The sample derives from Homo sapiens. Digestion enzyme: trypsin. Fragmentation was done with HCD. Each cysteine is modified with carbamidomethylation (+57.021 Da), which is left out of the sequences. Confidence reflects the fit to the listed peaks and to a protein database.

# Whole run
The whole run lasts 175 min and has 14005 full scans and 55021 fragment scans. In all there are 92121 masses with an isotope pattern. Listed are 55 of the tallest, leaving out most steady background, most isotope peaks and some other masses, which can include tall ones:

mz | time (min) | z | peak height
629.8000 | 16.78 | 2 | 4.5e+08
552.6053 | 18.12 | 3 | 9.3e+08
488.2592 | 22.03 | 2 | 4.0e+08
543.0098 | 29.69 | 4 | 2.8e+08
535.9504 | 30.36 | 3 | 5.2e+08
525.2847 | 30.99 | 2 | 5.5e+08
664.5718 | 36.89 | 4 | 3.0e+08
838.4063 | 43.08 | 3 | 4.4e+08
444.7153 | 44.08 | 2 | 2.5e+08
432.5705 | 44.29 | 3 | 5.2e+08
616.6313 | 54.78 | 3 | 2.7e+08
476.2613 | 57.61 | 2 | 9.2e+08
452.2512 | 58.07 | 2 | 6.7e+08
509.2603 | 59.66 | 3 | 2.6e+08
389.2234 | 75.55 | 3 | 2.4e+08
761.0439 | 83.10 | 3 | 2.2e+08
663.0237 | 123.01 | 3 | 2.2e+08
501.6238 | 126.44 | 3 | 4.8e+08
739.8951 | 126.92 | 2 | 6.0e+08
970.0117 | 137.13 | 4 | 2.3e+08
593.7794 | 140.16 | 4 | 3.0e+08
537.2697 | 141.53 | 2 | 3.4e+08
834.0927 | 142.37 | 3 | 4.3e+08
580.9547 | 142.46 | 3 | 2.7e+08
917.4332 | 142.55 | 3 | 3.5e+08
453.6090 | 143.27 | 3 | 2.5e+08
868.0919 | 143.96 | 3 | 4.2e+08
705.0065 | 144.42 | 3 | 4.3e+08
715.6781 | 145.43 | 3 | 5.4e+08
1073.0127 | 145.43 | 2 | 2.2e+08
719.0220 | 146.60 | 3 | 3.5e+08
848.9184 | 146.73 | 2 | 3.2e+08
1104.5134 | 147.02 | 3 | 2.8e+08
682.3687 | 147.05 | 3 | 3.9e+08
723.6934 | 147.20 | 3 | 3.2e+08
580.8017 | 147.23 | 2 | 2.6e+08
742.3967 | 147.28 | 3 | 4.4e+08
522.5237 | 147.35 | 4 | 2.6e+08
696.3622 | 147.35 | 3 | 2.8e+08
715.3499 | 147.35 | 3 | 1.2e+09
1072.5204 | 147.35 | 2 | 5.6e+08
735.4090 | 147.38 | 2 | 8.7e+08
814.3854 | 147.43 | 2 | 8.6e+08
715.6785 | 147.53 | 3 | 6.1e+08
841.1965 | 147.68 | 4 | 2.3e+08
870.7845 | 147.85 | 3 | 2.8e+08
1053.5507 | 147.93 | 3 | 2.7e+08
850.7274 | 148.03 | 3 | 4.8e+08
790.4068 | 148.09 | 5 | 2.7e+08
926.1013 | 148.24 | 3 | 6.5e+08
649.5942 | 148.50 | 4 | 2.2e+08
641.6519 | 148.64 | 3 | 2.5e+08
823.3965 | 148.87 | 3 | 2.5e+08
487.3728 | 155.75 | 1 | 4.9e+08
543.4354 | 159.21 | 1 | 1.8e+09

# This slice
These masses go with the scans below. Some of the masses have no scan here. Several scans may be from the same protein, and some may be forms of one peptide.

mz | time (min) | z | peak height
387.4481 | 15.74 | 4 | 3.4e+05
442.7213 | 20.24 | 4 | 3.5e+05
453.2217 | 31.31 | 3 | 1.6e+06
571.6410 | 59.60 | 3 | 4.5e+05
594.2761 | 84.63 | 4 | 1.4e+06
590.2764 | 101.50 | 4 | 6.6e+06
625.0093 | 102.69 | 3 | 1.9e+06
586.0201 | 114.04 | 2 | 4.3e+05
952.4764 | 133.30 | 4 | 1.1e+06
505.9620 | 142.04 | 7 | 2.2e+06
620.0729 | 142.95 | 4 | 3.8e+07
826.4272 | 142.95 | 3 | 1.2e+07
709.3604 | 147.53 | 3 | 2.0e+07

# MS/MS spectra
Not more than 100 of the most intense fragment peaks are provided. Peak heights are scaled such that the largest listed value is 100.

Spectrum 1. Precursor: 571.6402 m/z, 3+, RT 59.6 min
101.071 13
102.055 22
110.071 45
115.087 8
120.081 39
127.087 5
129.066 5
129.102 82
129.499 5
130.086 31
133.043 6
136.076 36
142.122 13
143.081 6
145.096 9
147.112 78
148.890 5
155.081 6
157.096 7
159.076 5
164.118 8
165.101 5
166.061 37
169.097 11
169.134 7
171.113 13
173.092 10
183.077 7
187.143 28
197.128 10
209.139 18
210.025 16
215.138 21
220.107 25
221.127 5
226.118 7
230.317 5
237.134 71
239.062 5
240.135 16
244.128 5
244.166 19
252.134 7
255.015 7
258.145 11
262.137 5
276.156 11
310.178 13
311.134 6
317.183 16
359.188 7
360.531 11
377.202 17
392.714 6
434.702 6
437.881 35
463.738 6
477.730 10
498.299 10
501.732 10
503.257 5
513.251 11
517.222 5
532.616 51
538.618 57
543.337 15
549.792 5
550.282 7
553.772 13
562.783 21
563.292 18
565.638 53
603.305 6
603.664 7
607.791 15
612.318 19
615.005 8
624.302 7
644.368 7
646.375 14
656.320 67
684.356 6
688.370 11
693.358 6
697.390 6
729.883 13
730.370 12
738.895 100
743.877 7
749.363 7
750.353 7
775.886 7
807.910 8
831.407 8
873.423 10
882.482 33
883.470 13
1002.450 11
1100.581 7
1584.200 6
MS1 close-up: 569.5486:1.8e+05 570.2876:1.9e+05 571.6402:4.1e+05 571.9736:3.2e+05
Peak annotations: 147.112 is y1+ +K, 276.156 is y2+ +E, 377.202 is y3+ +T, 646.375 is y6+ +GVI, 688.370 is y12++, 738.895 is y13++ +T, 538.618 is y14+++ +H, 237.134 is b2+ +VH, 477.730 is b8++, 562.783 is b10++ +LG, 612.318 is b11++ +V, 129.102 is y1-H2O+, 130.086 is y1-NH3+, 258.145 is y2-H2O+, 359.188 is y3-H2O+, 1100.581 is y10-H2O+, 729.883 is y13-H2O++, 209.139 is a2+, 565.638 is p-H2O+++, 101.071 is imm(Q), 102.055 is imm(E), 110.071 is imm(H), 133.043 is imm(C(cam))
Likeliest peptide: VHTTRCQALGVITEK 0.99
Source protein: GTPase Era, mitochondrial (ERAL1, O75616)

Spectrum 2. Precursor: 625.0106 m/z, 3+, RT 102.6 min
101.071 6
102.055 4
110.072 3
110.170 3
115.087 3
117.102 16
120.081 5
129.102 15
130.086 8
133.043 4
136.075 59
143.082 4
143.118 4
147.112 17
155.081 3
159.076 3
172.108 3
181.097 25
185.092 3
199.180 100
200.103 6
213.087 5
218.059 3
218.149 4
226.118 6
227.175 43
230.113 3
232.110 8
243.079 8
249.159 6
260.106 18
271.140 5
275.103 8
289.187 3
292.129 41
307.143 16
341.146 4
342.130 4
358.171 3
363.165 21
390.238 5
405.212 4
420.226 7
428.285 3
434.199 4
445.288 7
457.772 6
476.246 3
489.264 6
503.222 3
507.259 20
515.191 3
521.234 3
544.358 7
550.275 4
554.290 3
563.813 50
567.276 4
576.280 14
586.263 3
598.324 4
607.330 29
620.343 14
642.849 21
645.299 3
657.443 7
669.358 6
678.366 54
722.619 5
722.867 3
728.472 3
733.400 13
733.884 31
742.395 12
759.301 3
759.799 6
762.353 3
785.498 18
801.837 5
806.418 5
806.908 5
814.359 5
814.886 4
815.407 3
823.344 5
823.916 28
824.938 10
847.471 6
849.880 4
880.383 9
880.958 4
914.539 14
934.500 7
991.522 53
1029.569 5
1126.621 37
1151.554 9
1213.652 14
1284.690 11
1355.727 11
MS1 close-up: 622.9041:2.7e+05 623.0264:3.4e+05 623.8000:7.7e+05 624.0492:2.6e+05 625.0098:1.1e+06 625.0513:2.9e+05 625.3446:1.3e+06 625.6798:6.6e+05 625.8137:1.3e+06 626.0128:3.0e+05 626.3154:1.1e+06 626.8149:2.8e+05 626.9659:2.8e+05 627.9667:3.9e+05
Peak annotations: 147.112 is y1+ +K, 218.149 is y2+ +A, 289.187 is y3+ +A, 445.288 is y4+ +R, 544.358 is y5+ +V, 657.443 is y6+ +L, 728.472 is y7+ +A, 785.498 is y8+ +G, 914.539 is y9+ +E, 457.772 is y9++, 1029.569 is y10+ +D, 1126.621 is y11+ +P, 563.813 is y11++, 1213.652 is y12+ +S, 607.330 is y12++, 1284.690 is y13+ +A, 642.849 is y13++, 1355.727 is y14+ +A, 678.366 is y14++, 742.395 is y15++ +Q, 227.175 is b2+ +II, 390.238 is b3+ +Y, 129.102 is y1-H2O+, 130.086 is y1-NH3+, 598.324 is y12-H2O++, 669.358 is y14-H2O++, 733.884 is y15-NH3++, 815.407 is y16-NH3++, 199.180 is a2+, 115.087 is internal AA-CO, 143.082 is internal AA, 159.076 is internal AS, 172.108 is internal QA-CO, 185.092 is internal SP, 200.103 is internal QA, 213.087 is internal PD, 230.113 is internal AAS, 271.140 is internal QAA, 292.129 is internal YQ, 342.130 is internal PDE, 358.171 is internal QAAS, 363.165 is internal YQA, 405.212 is internal IYQ, 101.071 is imm(Q), 102.055 is imm(E), 136.075 is imm(Y)
Likeliest peptide: IIYQAASPDEGALVRAAK 0.99
Source protein: Phospholipid-transporting ATPase IA (ATP8A1, Q9Y2Q0)
Likely co-fragmented peptide: VCGSNLLSICK [z=2] - 260.106 is b2+, 307.143 is y2+, 420.226 is y3+, 507.259 is y4+, 620.343 is y5+, 847.471 is y7+, 934.500 is y8+, 991.522 is y9+, 1151.554 is y10+

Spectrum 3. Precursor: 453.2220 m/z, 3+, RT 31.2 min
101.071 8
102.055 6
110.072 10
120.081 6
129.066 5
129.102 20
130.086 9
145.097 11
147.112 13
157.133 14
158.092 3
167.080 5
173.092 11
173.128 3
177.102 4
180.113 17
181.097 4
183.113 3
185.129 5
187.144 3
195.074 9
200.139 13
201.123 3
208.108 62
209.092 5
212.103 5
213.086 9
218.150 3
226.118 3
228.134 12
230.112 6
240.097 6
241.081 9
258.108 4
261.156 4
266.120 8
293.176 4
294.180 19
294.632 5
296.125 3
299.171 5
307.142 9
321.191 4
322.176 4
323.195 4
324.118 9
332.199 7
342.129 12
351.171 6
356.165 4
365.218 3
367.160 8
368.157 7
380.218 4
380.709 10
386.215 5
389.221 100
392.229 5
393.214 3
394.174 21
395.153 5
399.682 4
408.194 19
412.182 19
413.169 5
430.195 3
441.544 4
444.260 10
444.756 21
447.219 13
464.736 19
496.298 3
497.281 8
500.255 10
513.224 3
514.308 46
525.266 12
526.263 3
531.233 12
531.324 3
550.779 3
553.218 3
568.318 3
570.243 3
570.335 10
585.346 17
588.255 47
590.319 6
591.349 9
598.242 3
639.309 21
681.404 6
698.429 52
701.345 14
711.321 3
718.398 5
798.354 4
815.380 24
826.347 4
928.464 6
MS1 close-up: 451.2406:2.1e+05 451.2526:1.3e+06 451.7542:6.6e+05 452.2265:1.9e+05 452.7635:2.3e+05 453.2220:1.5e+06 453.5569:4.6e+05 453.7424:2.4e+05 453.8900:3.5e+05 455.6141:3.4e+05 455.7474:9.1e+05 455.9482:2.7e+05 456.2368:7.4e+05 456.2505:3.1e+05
Peak annotations: 147.112 is y1+ +K, 307.142 is y2+ +C, 394.174 is y3+ +S, 531.233 is y4+ +H, 266.120 is y4++, 588.255 is y5+ +G, 294.632 is y5++, 701.345 is y6+ +I, 351.171 is y6++, 815.380 is y7+ +N, 408.194 is y7++, 928.464 is y8+ +I, 464.736 is y8++, 500.255 is y9++ +A, 550.779 is y10++ +T, 258.108 is b2+ +QE, 430.195 is b4+ +TA, 526.263 is b10++, 129.102 is y1-H2O+, 130.086 is y1-NH3+, 513.224 is y4-H2O+, 570.243 is y5-H2O+, 798.354 is y7-NH3+, 399.682 is y7-NH3++, 240.097 is b2-H2O+, 241.081 is b2-NH3+, 342.129 is b3-NH3+, 412.182 is b4-H2O+, 413.169 is b4-NH3+, 525.266 is b5-H2O+, 639.309 is b6-H2O+, 101.071 is a1+, 230.112 is a2+, 447.219 is p-H2O+++, 299.171 is internal AIN, 102.055 is imm(E), 110.072 is imm(H)
Likeliest peptide: QETAINIGHSCK 0.99
Source protein: Phospholipid-transporting ATPase IA (ATP8A1, Q9Y2Q0)

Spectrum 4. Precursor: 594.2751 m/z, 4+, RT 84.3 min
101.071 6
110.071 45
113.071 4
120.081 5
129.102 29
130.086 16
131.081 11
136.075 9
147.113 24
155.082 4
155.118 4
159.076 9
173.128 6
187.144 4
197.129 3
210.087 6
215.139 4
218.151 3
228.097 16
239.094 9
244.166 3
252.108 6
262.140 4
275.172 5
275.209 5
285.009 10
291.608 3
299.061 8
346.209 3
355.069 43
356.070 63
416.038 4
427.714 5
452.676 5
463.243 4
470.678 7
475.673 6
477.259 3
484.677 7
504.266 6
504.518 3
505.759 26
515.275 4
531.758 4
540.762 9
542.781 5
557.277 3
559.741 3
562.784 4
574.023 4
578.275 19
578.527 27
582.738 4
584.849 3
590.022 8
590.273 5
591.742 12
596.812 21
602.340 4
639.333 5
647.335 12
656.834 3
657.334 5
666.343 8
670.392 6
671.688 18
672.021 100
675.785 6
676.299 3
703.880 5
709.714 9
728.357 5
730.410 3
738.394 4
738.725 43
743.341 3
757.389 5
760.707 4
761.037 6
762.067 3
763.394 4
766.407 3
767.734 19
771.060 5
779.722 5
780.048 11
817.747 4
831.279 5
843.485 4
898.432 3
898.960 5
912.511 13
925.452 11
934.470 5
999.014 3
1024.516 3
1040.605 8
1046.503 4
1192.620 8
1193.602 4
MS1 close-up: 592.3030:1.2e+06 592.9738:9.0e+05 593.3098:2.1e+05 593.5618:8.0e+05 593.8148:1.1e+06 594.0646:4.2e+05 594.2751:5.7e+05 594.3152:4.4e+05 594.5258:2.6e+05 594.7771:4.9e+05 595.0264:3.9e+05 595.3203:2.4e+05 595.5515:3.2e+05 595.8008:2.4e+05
Peak annotations: 147.113 is y1+ +K, 262.140 is y2+ +D, 925.452 is y7+, 1024.516 is y8+ +V, 1192.620 is y10+ +PA, 596.812 is y10++, 647.335 is y11++ +T, 703.880 is y12++ +L, 515.275 is y13+++ +H, 252.108 is b2+ +HN, 831.279 is b7+, 484.677 is b8++ +H, 591.742 is b10++ +LT, 675.785 is b12++ +PA, 743.341 is b19+++, 129.102 is y1-H2O+, 130.086 is y1-NH3+, 763.394 is y13-H2O++, 475.673 is b8-H2O++, 582.738 is b10-H2O++, 578.275 is p-CH4SO++++, 590.022 is p-NH3++++, 110.071 is imm(H), 136.075 is imm(Y), 578.527 is p-CH4SO++++ M+1, 590.273 is p-NH3++++ M+1
Likeliest peptide: HNNCM[+15.9949]ASHLTPAVYARLCDK 0.90
Source protein: Creatine kinase U-type, mitochondrial (CKMT1A, P12532)

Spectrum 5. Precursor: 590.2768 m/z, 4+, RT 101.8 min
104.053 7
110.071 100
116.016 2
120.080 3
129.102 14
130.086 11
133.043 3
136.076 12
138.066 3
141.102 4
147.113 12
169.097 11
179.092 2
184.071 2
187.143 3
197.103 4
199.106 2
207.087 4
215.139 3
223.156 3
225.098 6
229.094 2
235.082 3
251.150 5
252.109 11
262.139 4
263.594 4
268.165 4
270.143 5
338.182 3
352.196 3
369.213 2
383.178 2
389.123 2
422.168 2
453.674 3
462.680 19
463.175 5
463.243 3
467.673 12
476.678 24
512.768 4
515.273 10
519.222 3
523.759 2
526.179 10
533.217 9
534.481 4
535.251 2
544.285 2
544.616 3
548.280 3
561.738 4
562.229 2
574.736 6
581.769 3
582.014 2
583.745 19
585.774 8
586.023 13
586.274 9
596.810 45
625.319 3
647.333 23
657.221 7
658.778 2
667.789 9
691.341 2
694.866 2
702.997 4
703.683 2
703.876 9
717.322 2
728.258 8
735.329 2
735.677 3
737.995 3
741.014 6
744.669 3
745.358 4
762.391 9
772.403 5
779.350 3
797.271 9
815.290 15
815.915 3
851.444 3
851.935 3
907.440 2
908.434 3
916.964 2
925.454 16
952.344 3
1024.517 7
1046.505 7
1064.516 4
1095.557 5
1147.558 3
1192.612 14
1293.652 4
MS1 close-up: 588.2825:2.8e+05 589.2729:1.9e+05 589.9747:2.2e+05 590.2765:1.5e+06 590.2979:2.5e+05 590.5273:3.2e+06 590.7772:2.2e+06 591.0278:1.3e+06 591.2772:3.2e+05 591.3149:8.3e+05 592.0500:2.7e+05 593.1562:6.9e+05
Against scan 4, this peptide measures about 15.99 Da lighter. The peaks in common include that scan's y2+, y7+, y8+, y10+, y10++, y11++, y12++ and y13+++. Moved by the same mass, divided by the ion's charge: that scan's b7+ to 815.290, b8++ to 476.678, b10++ to 583.745, b12++ to 667.789, b19+++ to 737.995.
Peak annotations: 147.113 is y1+ +K, 262.139 is y2+ +D, 422.168 is y3+ +C, 535.251 is y4+ +L, 762.391 is y6+ +AR, 925.454 is y7+ +Y, 1024.517 is y8+ +V, 512.768 is y8++, 1095.557 is y9+ +A, 548.280 is y9++, 1192.612 is y10+ +P, 596.810 is y10++, 1293.652 is y11+ +T, 647.333 is y11++, 703.876 is y12++ +L, 772.403 is y13++ +H, 515.273 is y13+++, 815.915 is y14++ +S, 544.285 is y14+++, 851.444 is y15++ +A, 916.964 is y16++ +M, 702.997 is y18+++ +NC, 741.014 is y19+++ +N, 252.109 is b2+ +HN, 526.179 is b4+ +NC, 263.594 is b4++, 657.221 is b5+ +M, 728.258 is b6+ +A, 815.290 is b7+ +S, 952.344 is b8+ +H, 476.678 is b8++, 533.217 is b9++ +L, 583.745 is b10++ +T, 667.789 is b12++ +PA, 717.322 is b13++ +V, 737.995 is b19+++, 129.102 is y1-H2O+, 130.086 is y1-NH3+, 745.358 is y6-NH3+, 907.440 is y7-H2O+, 908.434 is y7-NH3+, 694.866 is y12-H2O++, 235.082 is b2-NH3+, 797.271 is b7-H2O+, 467.673 is b8-H2O++, 574.736 is b10-H2O++, 658.778 is b12-H2O++, 585.774 is p-H2O++++, 586.023 is p-NH3++++, 141.102 is internal PA-CO, 169.097 is internal PA, 187.143 is internal LT-CO, 197.103 is internal SH-CO, 199.106 is internal TP, 207.087 is internal SH-H2O, 215.139 is internal LT, 223.156 is internal HL-CO, 225.098 is internal SH, 229.094 is internal NN, 251.150 is internal HL, 268.165 is internal PAV, 270.143 is internal TPA, 338.182 is internal SHL, 352.196 is internal HLT, 369.213 is internal TPAV, 389.123 is internal NNC, 104.053 is imm(M), 110.071 is imm(H), 133.043 is imm(C(cam)), 136.076 is imm(Y), 544.616 is y14+++ M+1, 586.274 is p-NH3++++ M+1
Likeliest peptide: HNNCMASHLTPAVYARLCDK 0.99
Source protein: Creatine kinase U-type, mitochondrial (CKMT1A, P12532)

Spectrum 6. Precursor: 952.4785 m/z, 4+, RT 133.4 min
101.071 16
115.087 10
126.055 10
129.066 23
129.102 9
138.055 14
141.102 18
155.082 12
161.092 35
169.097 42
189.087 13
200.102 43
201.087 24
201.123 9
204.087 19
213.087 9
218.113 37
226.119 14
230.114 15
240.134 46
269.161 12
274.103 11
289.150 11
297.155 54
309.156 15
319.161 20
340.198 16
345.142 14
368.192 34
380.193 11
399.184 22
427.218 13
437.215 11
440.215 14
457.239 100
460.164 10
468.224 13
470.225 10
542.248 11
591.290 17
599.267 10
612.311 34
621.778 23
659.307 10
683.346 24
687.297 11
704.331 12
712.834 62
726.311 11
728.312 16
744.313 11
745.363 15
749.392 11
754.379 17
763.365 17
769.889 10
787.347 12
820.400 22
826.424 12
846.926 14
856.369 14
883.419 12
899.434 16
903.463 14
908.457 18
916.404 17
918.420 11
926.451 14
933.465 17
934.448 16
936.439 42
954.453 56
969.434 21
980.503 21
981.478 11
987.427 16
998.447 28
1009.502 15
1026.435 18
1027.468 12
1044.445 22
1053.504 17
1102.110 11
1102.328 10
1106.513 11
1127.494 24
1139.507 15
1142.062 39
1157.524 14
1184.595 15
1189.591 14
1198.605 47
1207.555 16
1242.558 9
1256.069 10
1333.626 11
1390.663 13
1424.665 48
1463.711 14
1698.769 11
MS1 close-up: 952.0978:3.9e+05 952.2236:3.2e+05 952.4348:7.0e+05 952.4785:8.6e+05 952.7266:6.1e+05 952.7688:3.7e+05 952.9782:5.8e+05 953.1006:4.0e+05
Peak annotations: none
Likeliest peptide: unassigned

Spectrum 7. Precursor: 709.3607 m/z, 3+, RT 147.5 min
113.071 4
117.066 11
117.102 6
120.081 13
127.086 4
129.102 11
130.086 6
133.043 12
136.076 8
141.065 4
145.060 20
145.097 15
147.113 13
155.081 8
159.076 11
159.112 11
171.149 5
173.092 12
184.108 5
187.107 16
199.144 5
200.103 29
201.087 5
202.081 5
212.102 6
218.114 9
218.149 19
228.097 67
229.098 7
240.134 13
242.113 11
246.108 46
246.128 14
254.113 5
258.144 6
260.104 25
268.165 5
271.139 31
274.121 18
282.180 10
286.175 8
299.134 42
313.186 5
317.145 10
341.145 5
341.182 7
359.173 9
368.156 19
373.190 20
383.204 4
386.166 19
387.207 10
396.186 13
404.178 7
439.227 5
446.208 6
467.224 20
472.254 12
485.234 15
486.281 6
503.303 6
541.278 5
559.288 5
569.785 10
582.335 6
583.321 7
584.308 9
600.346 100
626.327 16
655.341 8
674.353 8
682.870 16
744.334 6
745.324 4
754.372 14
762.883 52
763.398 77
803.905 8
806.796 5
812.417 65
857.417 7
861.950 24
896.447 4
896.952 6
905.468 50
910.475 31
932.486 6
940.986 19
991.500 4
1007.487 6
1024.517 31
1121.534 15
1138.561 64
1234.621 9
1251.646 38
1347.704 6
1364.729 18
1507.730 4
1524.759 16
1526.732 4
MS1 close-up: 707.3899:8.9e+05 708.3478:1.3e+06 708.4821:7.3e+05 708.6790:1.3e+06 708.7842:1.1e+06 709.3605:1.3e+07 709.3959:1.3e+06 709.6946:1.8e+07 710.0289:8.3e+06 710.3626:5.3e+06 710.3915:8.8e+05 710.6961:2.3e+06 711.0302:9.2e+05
Peak annotations: 147.113 is y1+ +K, 218.149 is y2+ +A, 600.346 is y5+ +PRE, 910.475 is y7+ +FY, 1024.517 is y8+ +N, 1138.561 is y9+ +N, 569.785 is y9++, 1251.646 is y10+ +L, 626.327 is y10++, 1364.729 is y11+ +L, 682.870 is y11++, 1524.759 is y12+ +C, 762.883 is y12++, 812.417 is y13++ +V, 861.950 is y14++ +V, 905.468 is y15++ +S, 940.986 is y16++ +A, 145.060 is b2+ +SG, 246.108 is b3+ +T, 317.145 is b4+ +A, 404.178 is b5+ +S, 1526.732 is b14+, 129.102 is y1-H2O+, 130.086 is y1-NH3+, 582.335 is y5-H2O+, 583.321 is y5-NH3+, 1007.487 is y8-NH3+, 1121.534 is y9-NH3+, 1234.621 is y10-NH3+, 1347.704 is y11-NH3+, 674.353 is y11-NH3++, 1507.730 is y12-NH3+, 754.372 is y12-NH3++, 803.905 is y13-NH3++, 896.952 is y15-NH3++, 228.097 is b3-H2O+, 299.134 is b4-H2O+, 386.166 is b5-H2O+, 485.234 is b6-H2O+, 584.308 is b7-H2O+, 744.334 is b8-H2O+, 857.417 is b9-H2O+, 117.066 is a2+, 218.114 is a3+, 141.065 is internal GT-H2O, 145.097 is internal TA-CO, 155.081 is internal TA-H2O, 159.076 is internal GT, 159.112 is internal SV-CO, 171.149 is internal VV-CO, 173.092 is internal TA, 187.107 is internal SV, 199.144 is internal VV, 201.087 is internal EA, 240.134 is internal ASV-H2O, 246.128 is internal CL-CO, 258.144 is internal ASV, 260.104 is internal VC, 268.165 is internal SVV-H2O, 274.121 is internal CL, 286.175 is internal SVV, 359.173 is internal VVC, 373.190 is internal VCL, 383.204 is internal PRE, 387.207 is internal CLL, 446.208 is internal SVVC, 472.254 is internal VVCL, 120.081 is imm(F), 133.043 is imm(C(cam)), 136.076 is imm(Y)
Likeliest peptide: SGTASVVCLLNNFYPREAK 0.99
Source protein: Immunoglobulin kappa constant (IGKC, P01834) (or a close relative)

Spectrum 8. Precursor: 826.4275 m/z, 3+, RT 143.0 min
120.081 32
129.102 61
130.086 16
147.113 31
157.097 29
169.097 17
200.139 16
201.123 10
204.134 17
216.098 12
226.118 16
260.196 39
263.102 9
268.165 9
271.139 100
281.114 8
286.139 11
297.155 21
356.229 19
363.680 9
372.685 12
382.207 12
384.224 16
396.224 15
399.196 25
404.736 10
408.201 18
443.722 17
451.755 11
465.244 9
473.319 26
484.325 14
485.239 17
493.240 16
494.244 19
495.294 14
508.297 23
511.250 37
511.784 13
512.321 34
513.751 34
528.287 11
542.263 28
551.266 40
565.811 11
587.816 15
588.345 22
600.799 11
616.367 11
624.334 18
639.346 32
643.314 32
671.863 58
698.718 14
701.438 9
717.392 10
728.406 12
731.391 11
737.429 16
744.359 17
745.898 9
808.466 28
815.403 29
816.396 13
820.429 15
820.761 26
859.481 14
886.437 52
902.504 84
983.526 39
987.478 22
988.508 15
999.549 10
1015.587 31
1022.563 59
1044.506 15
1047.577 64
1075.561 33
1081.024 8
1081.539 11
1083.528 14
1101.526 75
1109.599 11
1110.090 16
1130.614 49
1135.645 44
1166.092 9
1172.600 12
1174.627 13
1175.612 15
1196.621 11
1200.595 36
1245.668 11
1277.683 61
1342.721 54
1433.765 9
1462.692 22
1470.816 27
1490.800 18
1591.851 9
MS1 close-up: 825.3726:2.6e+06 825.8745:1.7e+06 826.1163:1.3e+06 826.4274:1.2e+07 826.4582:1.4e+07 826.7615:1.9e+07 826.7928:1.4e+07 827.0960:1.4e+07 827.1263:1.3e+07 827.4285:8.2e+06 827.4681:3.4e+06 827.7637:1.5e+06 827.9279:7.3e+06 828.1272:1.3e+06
Peak annotations: 147.113 is y1+ +K, 204.134 is y2+ +G, 473.319 is y4+ +RL, 588.345 is y5+ +D, 902.504 is y8+ +SNL, 451.755 is y8++, 1015.587 is y9+ +I, 508.297 is y9++, 1130.614 is y10+ +D, 565.811 is y10++, 1277.683 is y11+ +F, 639.346 is y11++, 1433.765 is y13+ +GV, 717.392 is y13++, 1490.800 is y14+ +G, 745.898 is y14++, 1591.851 is y15+ +T, 528.287 is b6+, 643.314 is b7+ +D, 744.359 is b8+ +T, 372.685 is b8++, 815.403 is b9+ +A, 408.201 is b9++, 886.437 is b10+ +A, 443.722 is b10++, 987.478 is b11+ +T, 494.244 is b11++, 1044.506 is b12+ +G, 1101.526 is b13+ +G, 551.266 is b13++, 1200.595 is b14+ +V, 600.799 is b14++, 1462.692 is b16+ +FD, 1081.024 is b22++, 1166.092 is b24++ +LG, 129.102 is y1-H2O+, 130.086 is y1-NH3+, 363.680 is b8-H2O++, 399.196 is b9-H2O++, 485.239 is b11-H2O++, 513.751 is b12-H2O++, 542.263 is b13-H2O++, 1172.600 is a14+, 820.429 is p-H2O+++, 157.097 is internal GV, 201.123 is internal IS, 216.098 is internal GTG, 263.102 is internal FD, 120.081 is imm(F), 820.761 is p-H2O+++ M+1
Likeliest peptide: RGTGGVDTAATGGVFDISNLDRLGK 0.99
Source protein: Creatine kinase U-type, mitochondrial (CKMT1A, P12532)

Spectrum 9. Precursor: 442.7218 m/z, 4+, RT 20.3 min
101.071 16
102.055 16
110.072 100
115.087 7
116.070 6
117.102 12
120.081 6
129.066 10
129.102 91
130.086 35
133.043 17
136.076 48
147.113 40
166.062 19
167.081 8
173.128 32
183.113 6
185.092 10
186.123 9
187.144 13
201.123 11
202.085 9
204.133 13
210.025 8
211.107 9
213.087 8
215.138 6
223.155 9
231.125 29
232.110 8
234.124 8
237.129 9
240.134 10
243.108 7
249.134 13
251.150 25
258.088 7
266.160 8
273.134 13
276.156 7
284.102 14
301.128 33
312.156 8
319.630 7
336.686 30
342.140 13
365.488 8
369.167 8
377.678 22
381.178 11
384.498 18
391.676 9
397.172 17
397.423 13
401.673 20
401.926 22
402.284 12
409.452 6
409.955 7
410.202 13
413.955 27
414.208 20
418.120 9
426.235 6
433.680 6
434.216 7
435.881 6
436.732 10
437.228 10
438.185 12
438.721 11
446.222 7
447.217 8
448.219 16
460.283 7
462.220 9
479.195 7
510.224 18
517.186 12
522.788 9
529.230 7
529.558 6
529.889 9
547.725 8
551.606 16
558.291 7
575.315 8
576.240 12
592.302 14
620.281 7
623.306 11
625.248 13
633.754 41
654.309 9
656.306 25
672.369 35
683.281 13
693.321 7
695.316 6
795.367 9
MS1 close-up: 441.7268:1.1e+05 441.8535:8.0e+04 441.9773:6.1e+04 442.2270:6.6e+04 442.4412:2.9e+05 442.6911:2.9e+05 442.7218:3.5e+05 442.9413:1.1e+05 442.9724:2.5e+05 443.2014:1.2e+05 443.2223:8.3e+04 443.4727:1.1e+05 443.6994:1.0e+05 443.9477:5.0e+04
Peak annotations: 147.113 is y1+ +K, 204.133 is y2+ +G, 460.283 is y4+ +QK, 575.315 is y5+ +D, 672.369 is y6+ +P, 336.686 is y6++, 437.228 is y8++ +SN, 623.306 is y11++ +CVL, 266.160 is b2+ +KH, 683.281 is b5+ +PCC, 342.140 is b5++, 391.676 is b6++ +V, 448.219 is b7++ +L, 129.102 is y1-H2O+, 130.086 is y1-NH3+, 186.123 is y2-H2O+, 558.291 is y5-NH3+, 249.134 is b2-NH3+, 418.120 is internal PCC, 517.186 is internal PCCV, 101.071 is imm(Q), 110.072 is imm(H), 133.043 is imm(C(cam))
Likeliest peptide: KHPCCVLSNPDQKGK 0.99
Source protein: Nuclear factor 1 B-type (NFIB, O00712)

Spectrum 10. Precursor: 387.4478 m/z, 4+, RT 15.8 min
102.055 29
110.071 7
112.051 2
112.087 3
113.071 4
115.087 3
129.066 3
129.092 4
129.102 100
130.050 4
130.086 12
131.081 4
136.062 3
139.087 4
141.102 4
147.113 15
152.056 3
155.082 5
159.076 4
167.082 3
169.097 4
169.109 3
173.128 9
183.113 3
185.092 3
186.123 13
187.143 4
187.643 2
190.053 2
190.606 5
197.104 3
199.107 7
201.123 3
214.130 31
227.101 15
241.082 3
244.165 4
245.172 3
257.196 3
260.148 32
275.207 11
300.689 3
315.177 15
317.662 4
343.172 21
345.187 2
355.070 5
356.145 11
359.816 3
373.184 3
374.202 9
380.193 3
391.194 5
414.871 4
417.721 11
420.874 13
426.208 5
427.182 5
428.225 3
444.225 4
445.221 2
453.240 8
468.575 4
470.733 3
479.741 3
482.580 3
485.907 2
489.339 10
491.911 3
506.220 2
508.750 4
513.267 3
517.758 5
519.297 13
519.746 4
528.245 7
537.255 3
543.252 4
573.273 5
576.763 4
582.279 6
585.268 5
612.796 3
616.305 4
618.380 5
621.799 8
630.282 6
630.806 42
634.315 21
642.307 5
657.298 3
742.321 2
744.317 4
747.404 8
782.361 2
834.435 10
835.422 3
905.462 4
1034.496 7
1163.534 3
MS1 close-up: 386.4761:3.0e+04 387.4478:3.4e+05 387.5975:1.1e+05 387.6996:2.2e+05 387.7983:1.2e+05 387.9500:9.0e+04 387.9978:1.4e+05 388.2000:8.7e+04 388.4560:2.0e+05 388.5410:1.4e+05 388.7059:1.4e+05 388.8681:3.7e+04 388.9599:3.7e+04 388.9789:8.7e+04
Peak annotations: 147.113 is y1+ +K, 519.297 is y4+ +SRE, 260.148 is y4++, 634.315 is y5+ +D, 317.662 is y5++, 747.404 is y6+ +L, 374.202 is y6++, 834.435 is y7+ +S, 417.721 is y7++, 905.462 is y8+ +A, 453.240 is y8++, 1034.496 is y9+ +E, 517.758 is y9++, 1163.534 is y10+ +E, 582.279 is y10++, 630.806 is y11++ +P, 420.874 is y11+++, 482.580 is y13+++ +GK, 159.076 is b2+ +TG, 513.267 is b5+ +KPE, 642.307 is b6+ +E, 129.102 is y1-H2O+, 130.086 is y1-NH3+, 616.305 is y5-H2O+, 444.225 is y8-H2O++, 508.750 is y9-H2O++, 573.273 is y10-H2O++, 621.799 is y11-H2O++, 782.361 is b8-H2O+, 131.081 is a2+, 356.145 is internal PEE, 373.184 is internal SRE, 427.182 is internal PEEA, 102.055 is imm(E), 112.087 is imm(R-NH3)
Likeliest peptide: TGKPEEASLDSREK 0.99
Source protein: Replication termination factor 2 (RTF2, Q9BY42)

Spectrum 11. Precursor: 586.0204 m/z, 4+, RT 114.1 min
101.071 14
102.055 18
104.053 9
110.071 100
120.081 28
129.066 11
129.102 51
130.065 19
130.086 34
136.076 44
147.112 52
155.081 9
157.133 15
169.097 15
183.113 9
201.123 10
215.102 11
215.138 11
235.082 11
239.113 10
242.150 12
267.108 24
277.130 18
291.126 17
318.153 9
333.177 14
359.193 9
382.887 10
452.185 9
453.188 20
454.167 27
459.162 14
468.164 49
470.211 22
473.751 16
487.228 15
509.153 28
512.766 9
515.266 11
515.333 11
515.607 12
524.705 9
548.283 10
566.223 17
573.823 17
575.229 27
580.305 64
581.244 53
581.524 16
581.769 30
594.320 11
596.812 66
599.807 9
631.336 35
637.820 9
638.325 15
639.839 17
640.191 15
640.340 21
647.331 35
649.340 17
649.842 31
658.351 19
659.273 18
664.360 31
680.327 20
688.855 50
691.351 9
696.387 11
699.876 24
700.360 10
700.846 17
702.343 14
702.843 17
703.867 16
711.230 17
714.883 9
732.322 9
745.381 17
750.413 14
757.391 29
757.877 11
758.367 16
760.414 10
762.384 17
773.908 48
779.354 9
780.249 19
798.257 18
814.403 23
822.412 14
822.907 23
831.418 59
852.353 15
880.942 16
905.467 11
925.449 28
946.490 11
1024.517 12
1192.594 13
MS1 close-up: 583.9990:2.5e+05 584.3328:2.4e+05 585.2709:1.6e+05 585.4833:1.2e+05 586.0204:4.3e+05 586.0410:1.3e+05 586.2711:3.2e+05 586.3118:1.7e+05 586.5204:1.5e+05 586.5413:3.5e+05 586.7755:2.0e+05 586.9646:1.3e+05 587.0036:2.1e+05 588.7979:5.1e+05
Peak annotations: 147.112 is y1+ +K, 691.351 is y5+, 762.384 is y6+ +A, 925.449 is y7+ +Y, 1024.517 is y8+ +V, 512.766 is y8++, 548.283 is y9++ +A, 1192.594 is y10+ +P, 596.812 is y10++, 647.331 is y11++ +T, 703.867 is y12++ +L, 515.266 is y13+++ +H, 235.082 is b2+ +HN[-17.0265], 509.153 is b4+ +NC, 640.191 is b5+ +M, 711.230 is b6+ +A, 798.257 is b7+ +S, 468.164 is b8++ +H, 524.705 is b9++ +L, 575.229 is b10++ +T, 659.273 is b12++ +PA, 732.322 is b19+++, 129.102 is y1-H2O+, 130.086 is y1-NH3+, 638.325 is y11-H2O++, 780.249 is b7-H2O+, 459.162 is b8-H2O++, 566.223 is b10-H2O++, 581.524 is p-H2O++++, 581.769 is p-NH3++++, 104.053 is imm(M), 110.071 is imm(H), 136.076 is imm(Y)
Likeliest peptide: HN[-17.0265]NCMASHLTPAVYARLCDK 0.45; or HNN[-17.0265]CMASHLTPAVYARLCDK 0.25
Too few site-determining ions to place the modification firmly.
Source protein: Creatine kinase U-type, mitochondrial (CKMT1A, P12532), if the peptide is right

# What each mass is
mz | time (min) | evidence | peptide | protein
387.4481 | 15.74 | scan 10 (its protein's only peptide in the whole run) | TGKPEEASLDSREK | RTF2 (rests on one peptide)
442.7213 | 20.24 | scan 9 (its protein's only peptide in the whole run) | KHPCCVLSNPDQKGK | NFIB (rests on one peptide)
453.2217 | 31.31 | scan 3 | QETAINIGHSCK | ATP8A1
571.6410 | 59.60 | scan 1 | VHTTRCQALGVITEK | ERAL1
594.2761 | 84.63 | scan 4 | HNNCM[+15.9949]ASHLTPAVYARLCDK | CKMT1A
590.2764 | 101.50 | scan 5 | HNNCMASHLTPAVYARLCDK | CKMT1A
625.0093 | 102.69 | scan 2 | IIYQAASPDEGALVRAAK | ATP8A1
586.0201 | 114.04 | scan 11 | HN[-17.0265]NCMASHLTPAVYARLCDK (only a guess) | CKMT1A, if the peptide is right
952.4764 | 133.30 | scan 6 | unassigned | -
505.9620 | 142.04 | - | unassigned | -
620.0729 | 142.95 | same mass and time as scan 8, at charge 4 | RGTGGVDTAATGGVFDISNLDRLGK | CKMT1A
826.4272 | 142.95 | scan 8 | RGTGGVDTAATGGVFDISNLDRLGK | CKMT1A
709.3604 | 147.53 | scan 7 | SGTASVVCLLNNFYPREAK | IGKC (or a close relative)

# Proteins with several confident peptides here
- Scans 2 and 3: 2 peptides of Phospholipid-transporting ATPase IA (ATP8A1, Q9Y2Q0). These scans cover residues 499-516 and 689-700 of its 1164 residues.
- Scans 4, 5 and 8: 2 peptides of Creatine kinase U-type, mitochondrial (CKMT1A, P12532). These scans cover residues 59-78 and 353-377 of its 417 residues. Scan 11 may belong here too.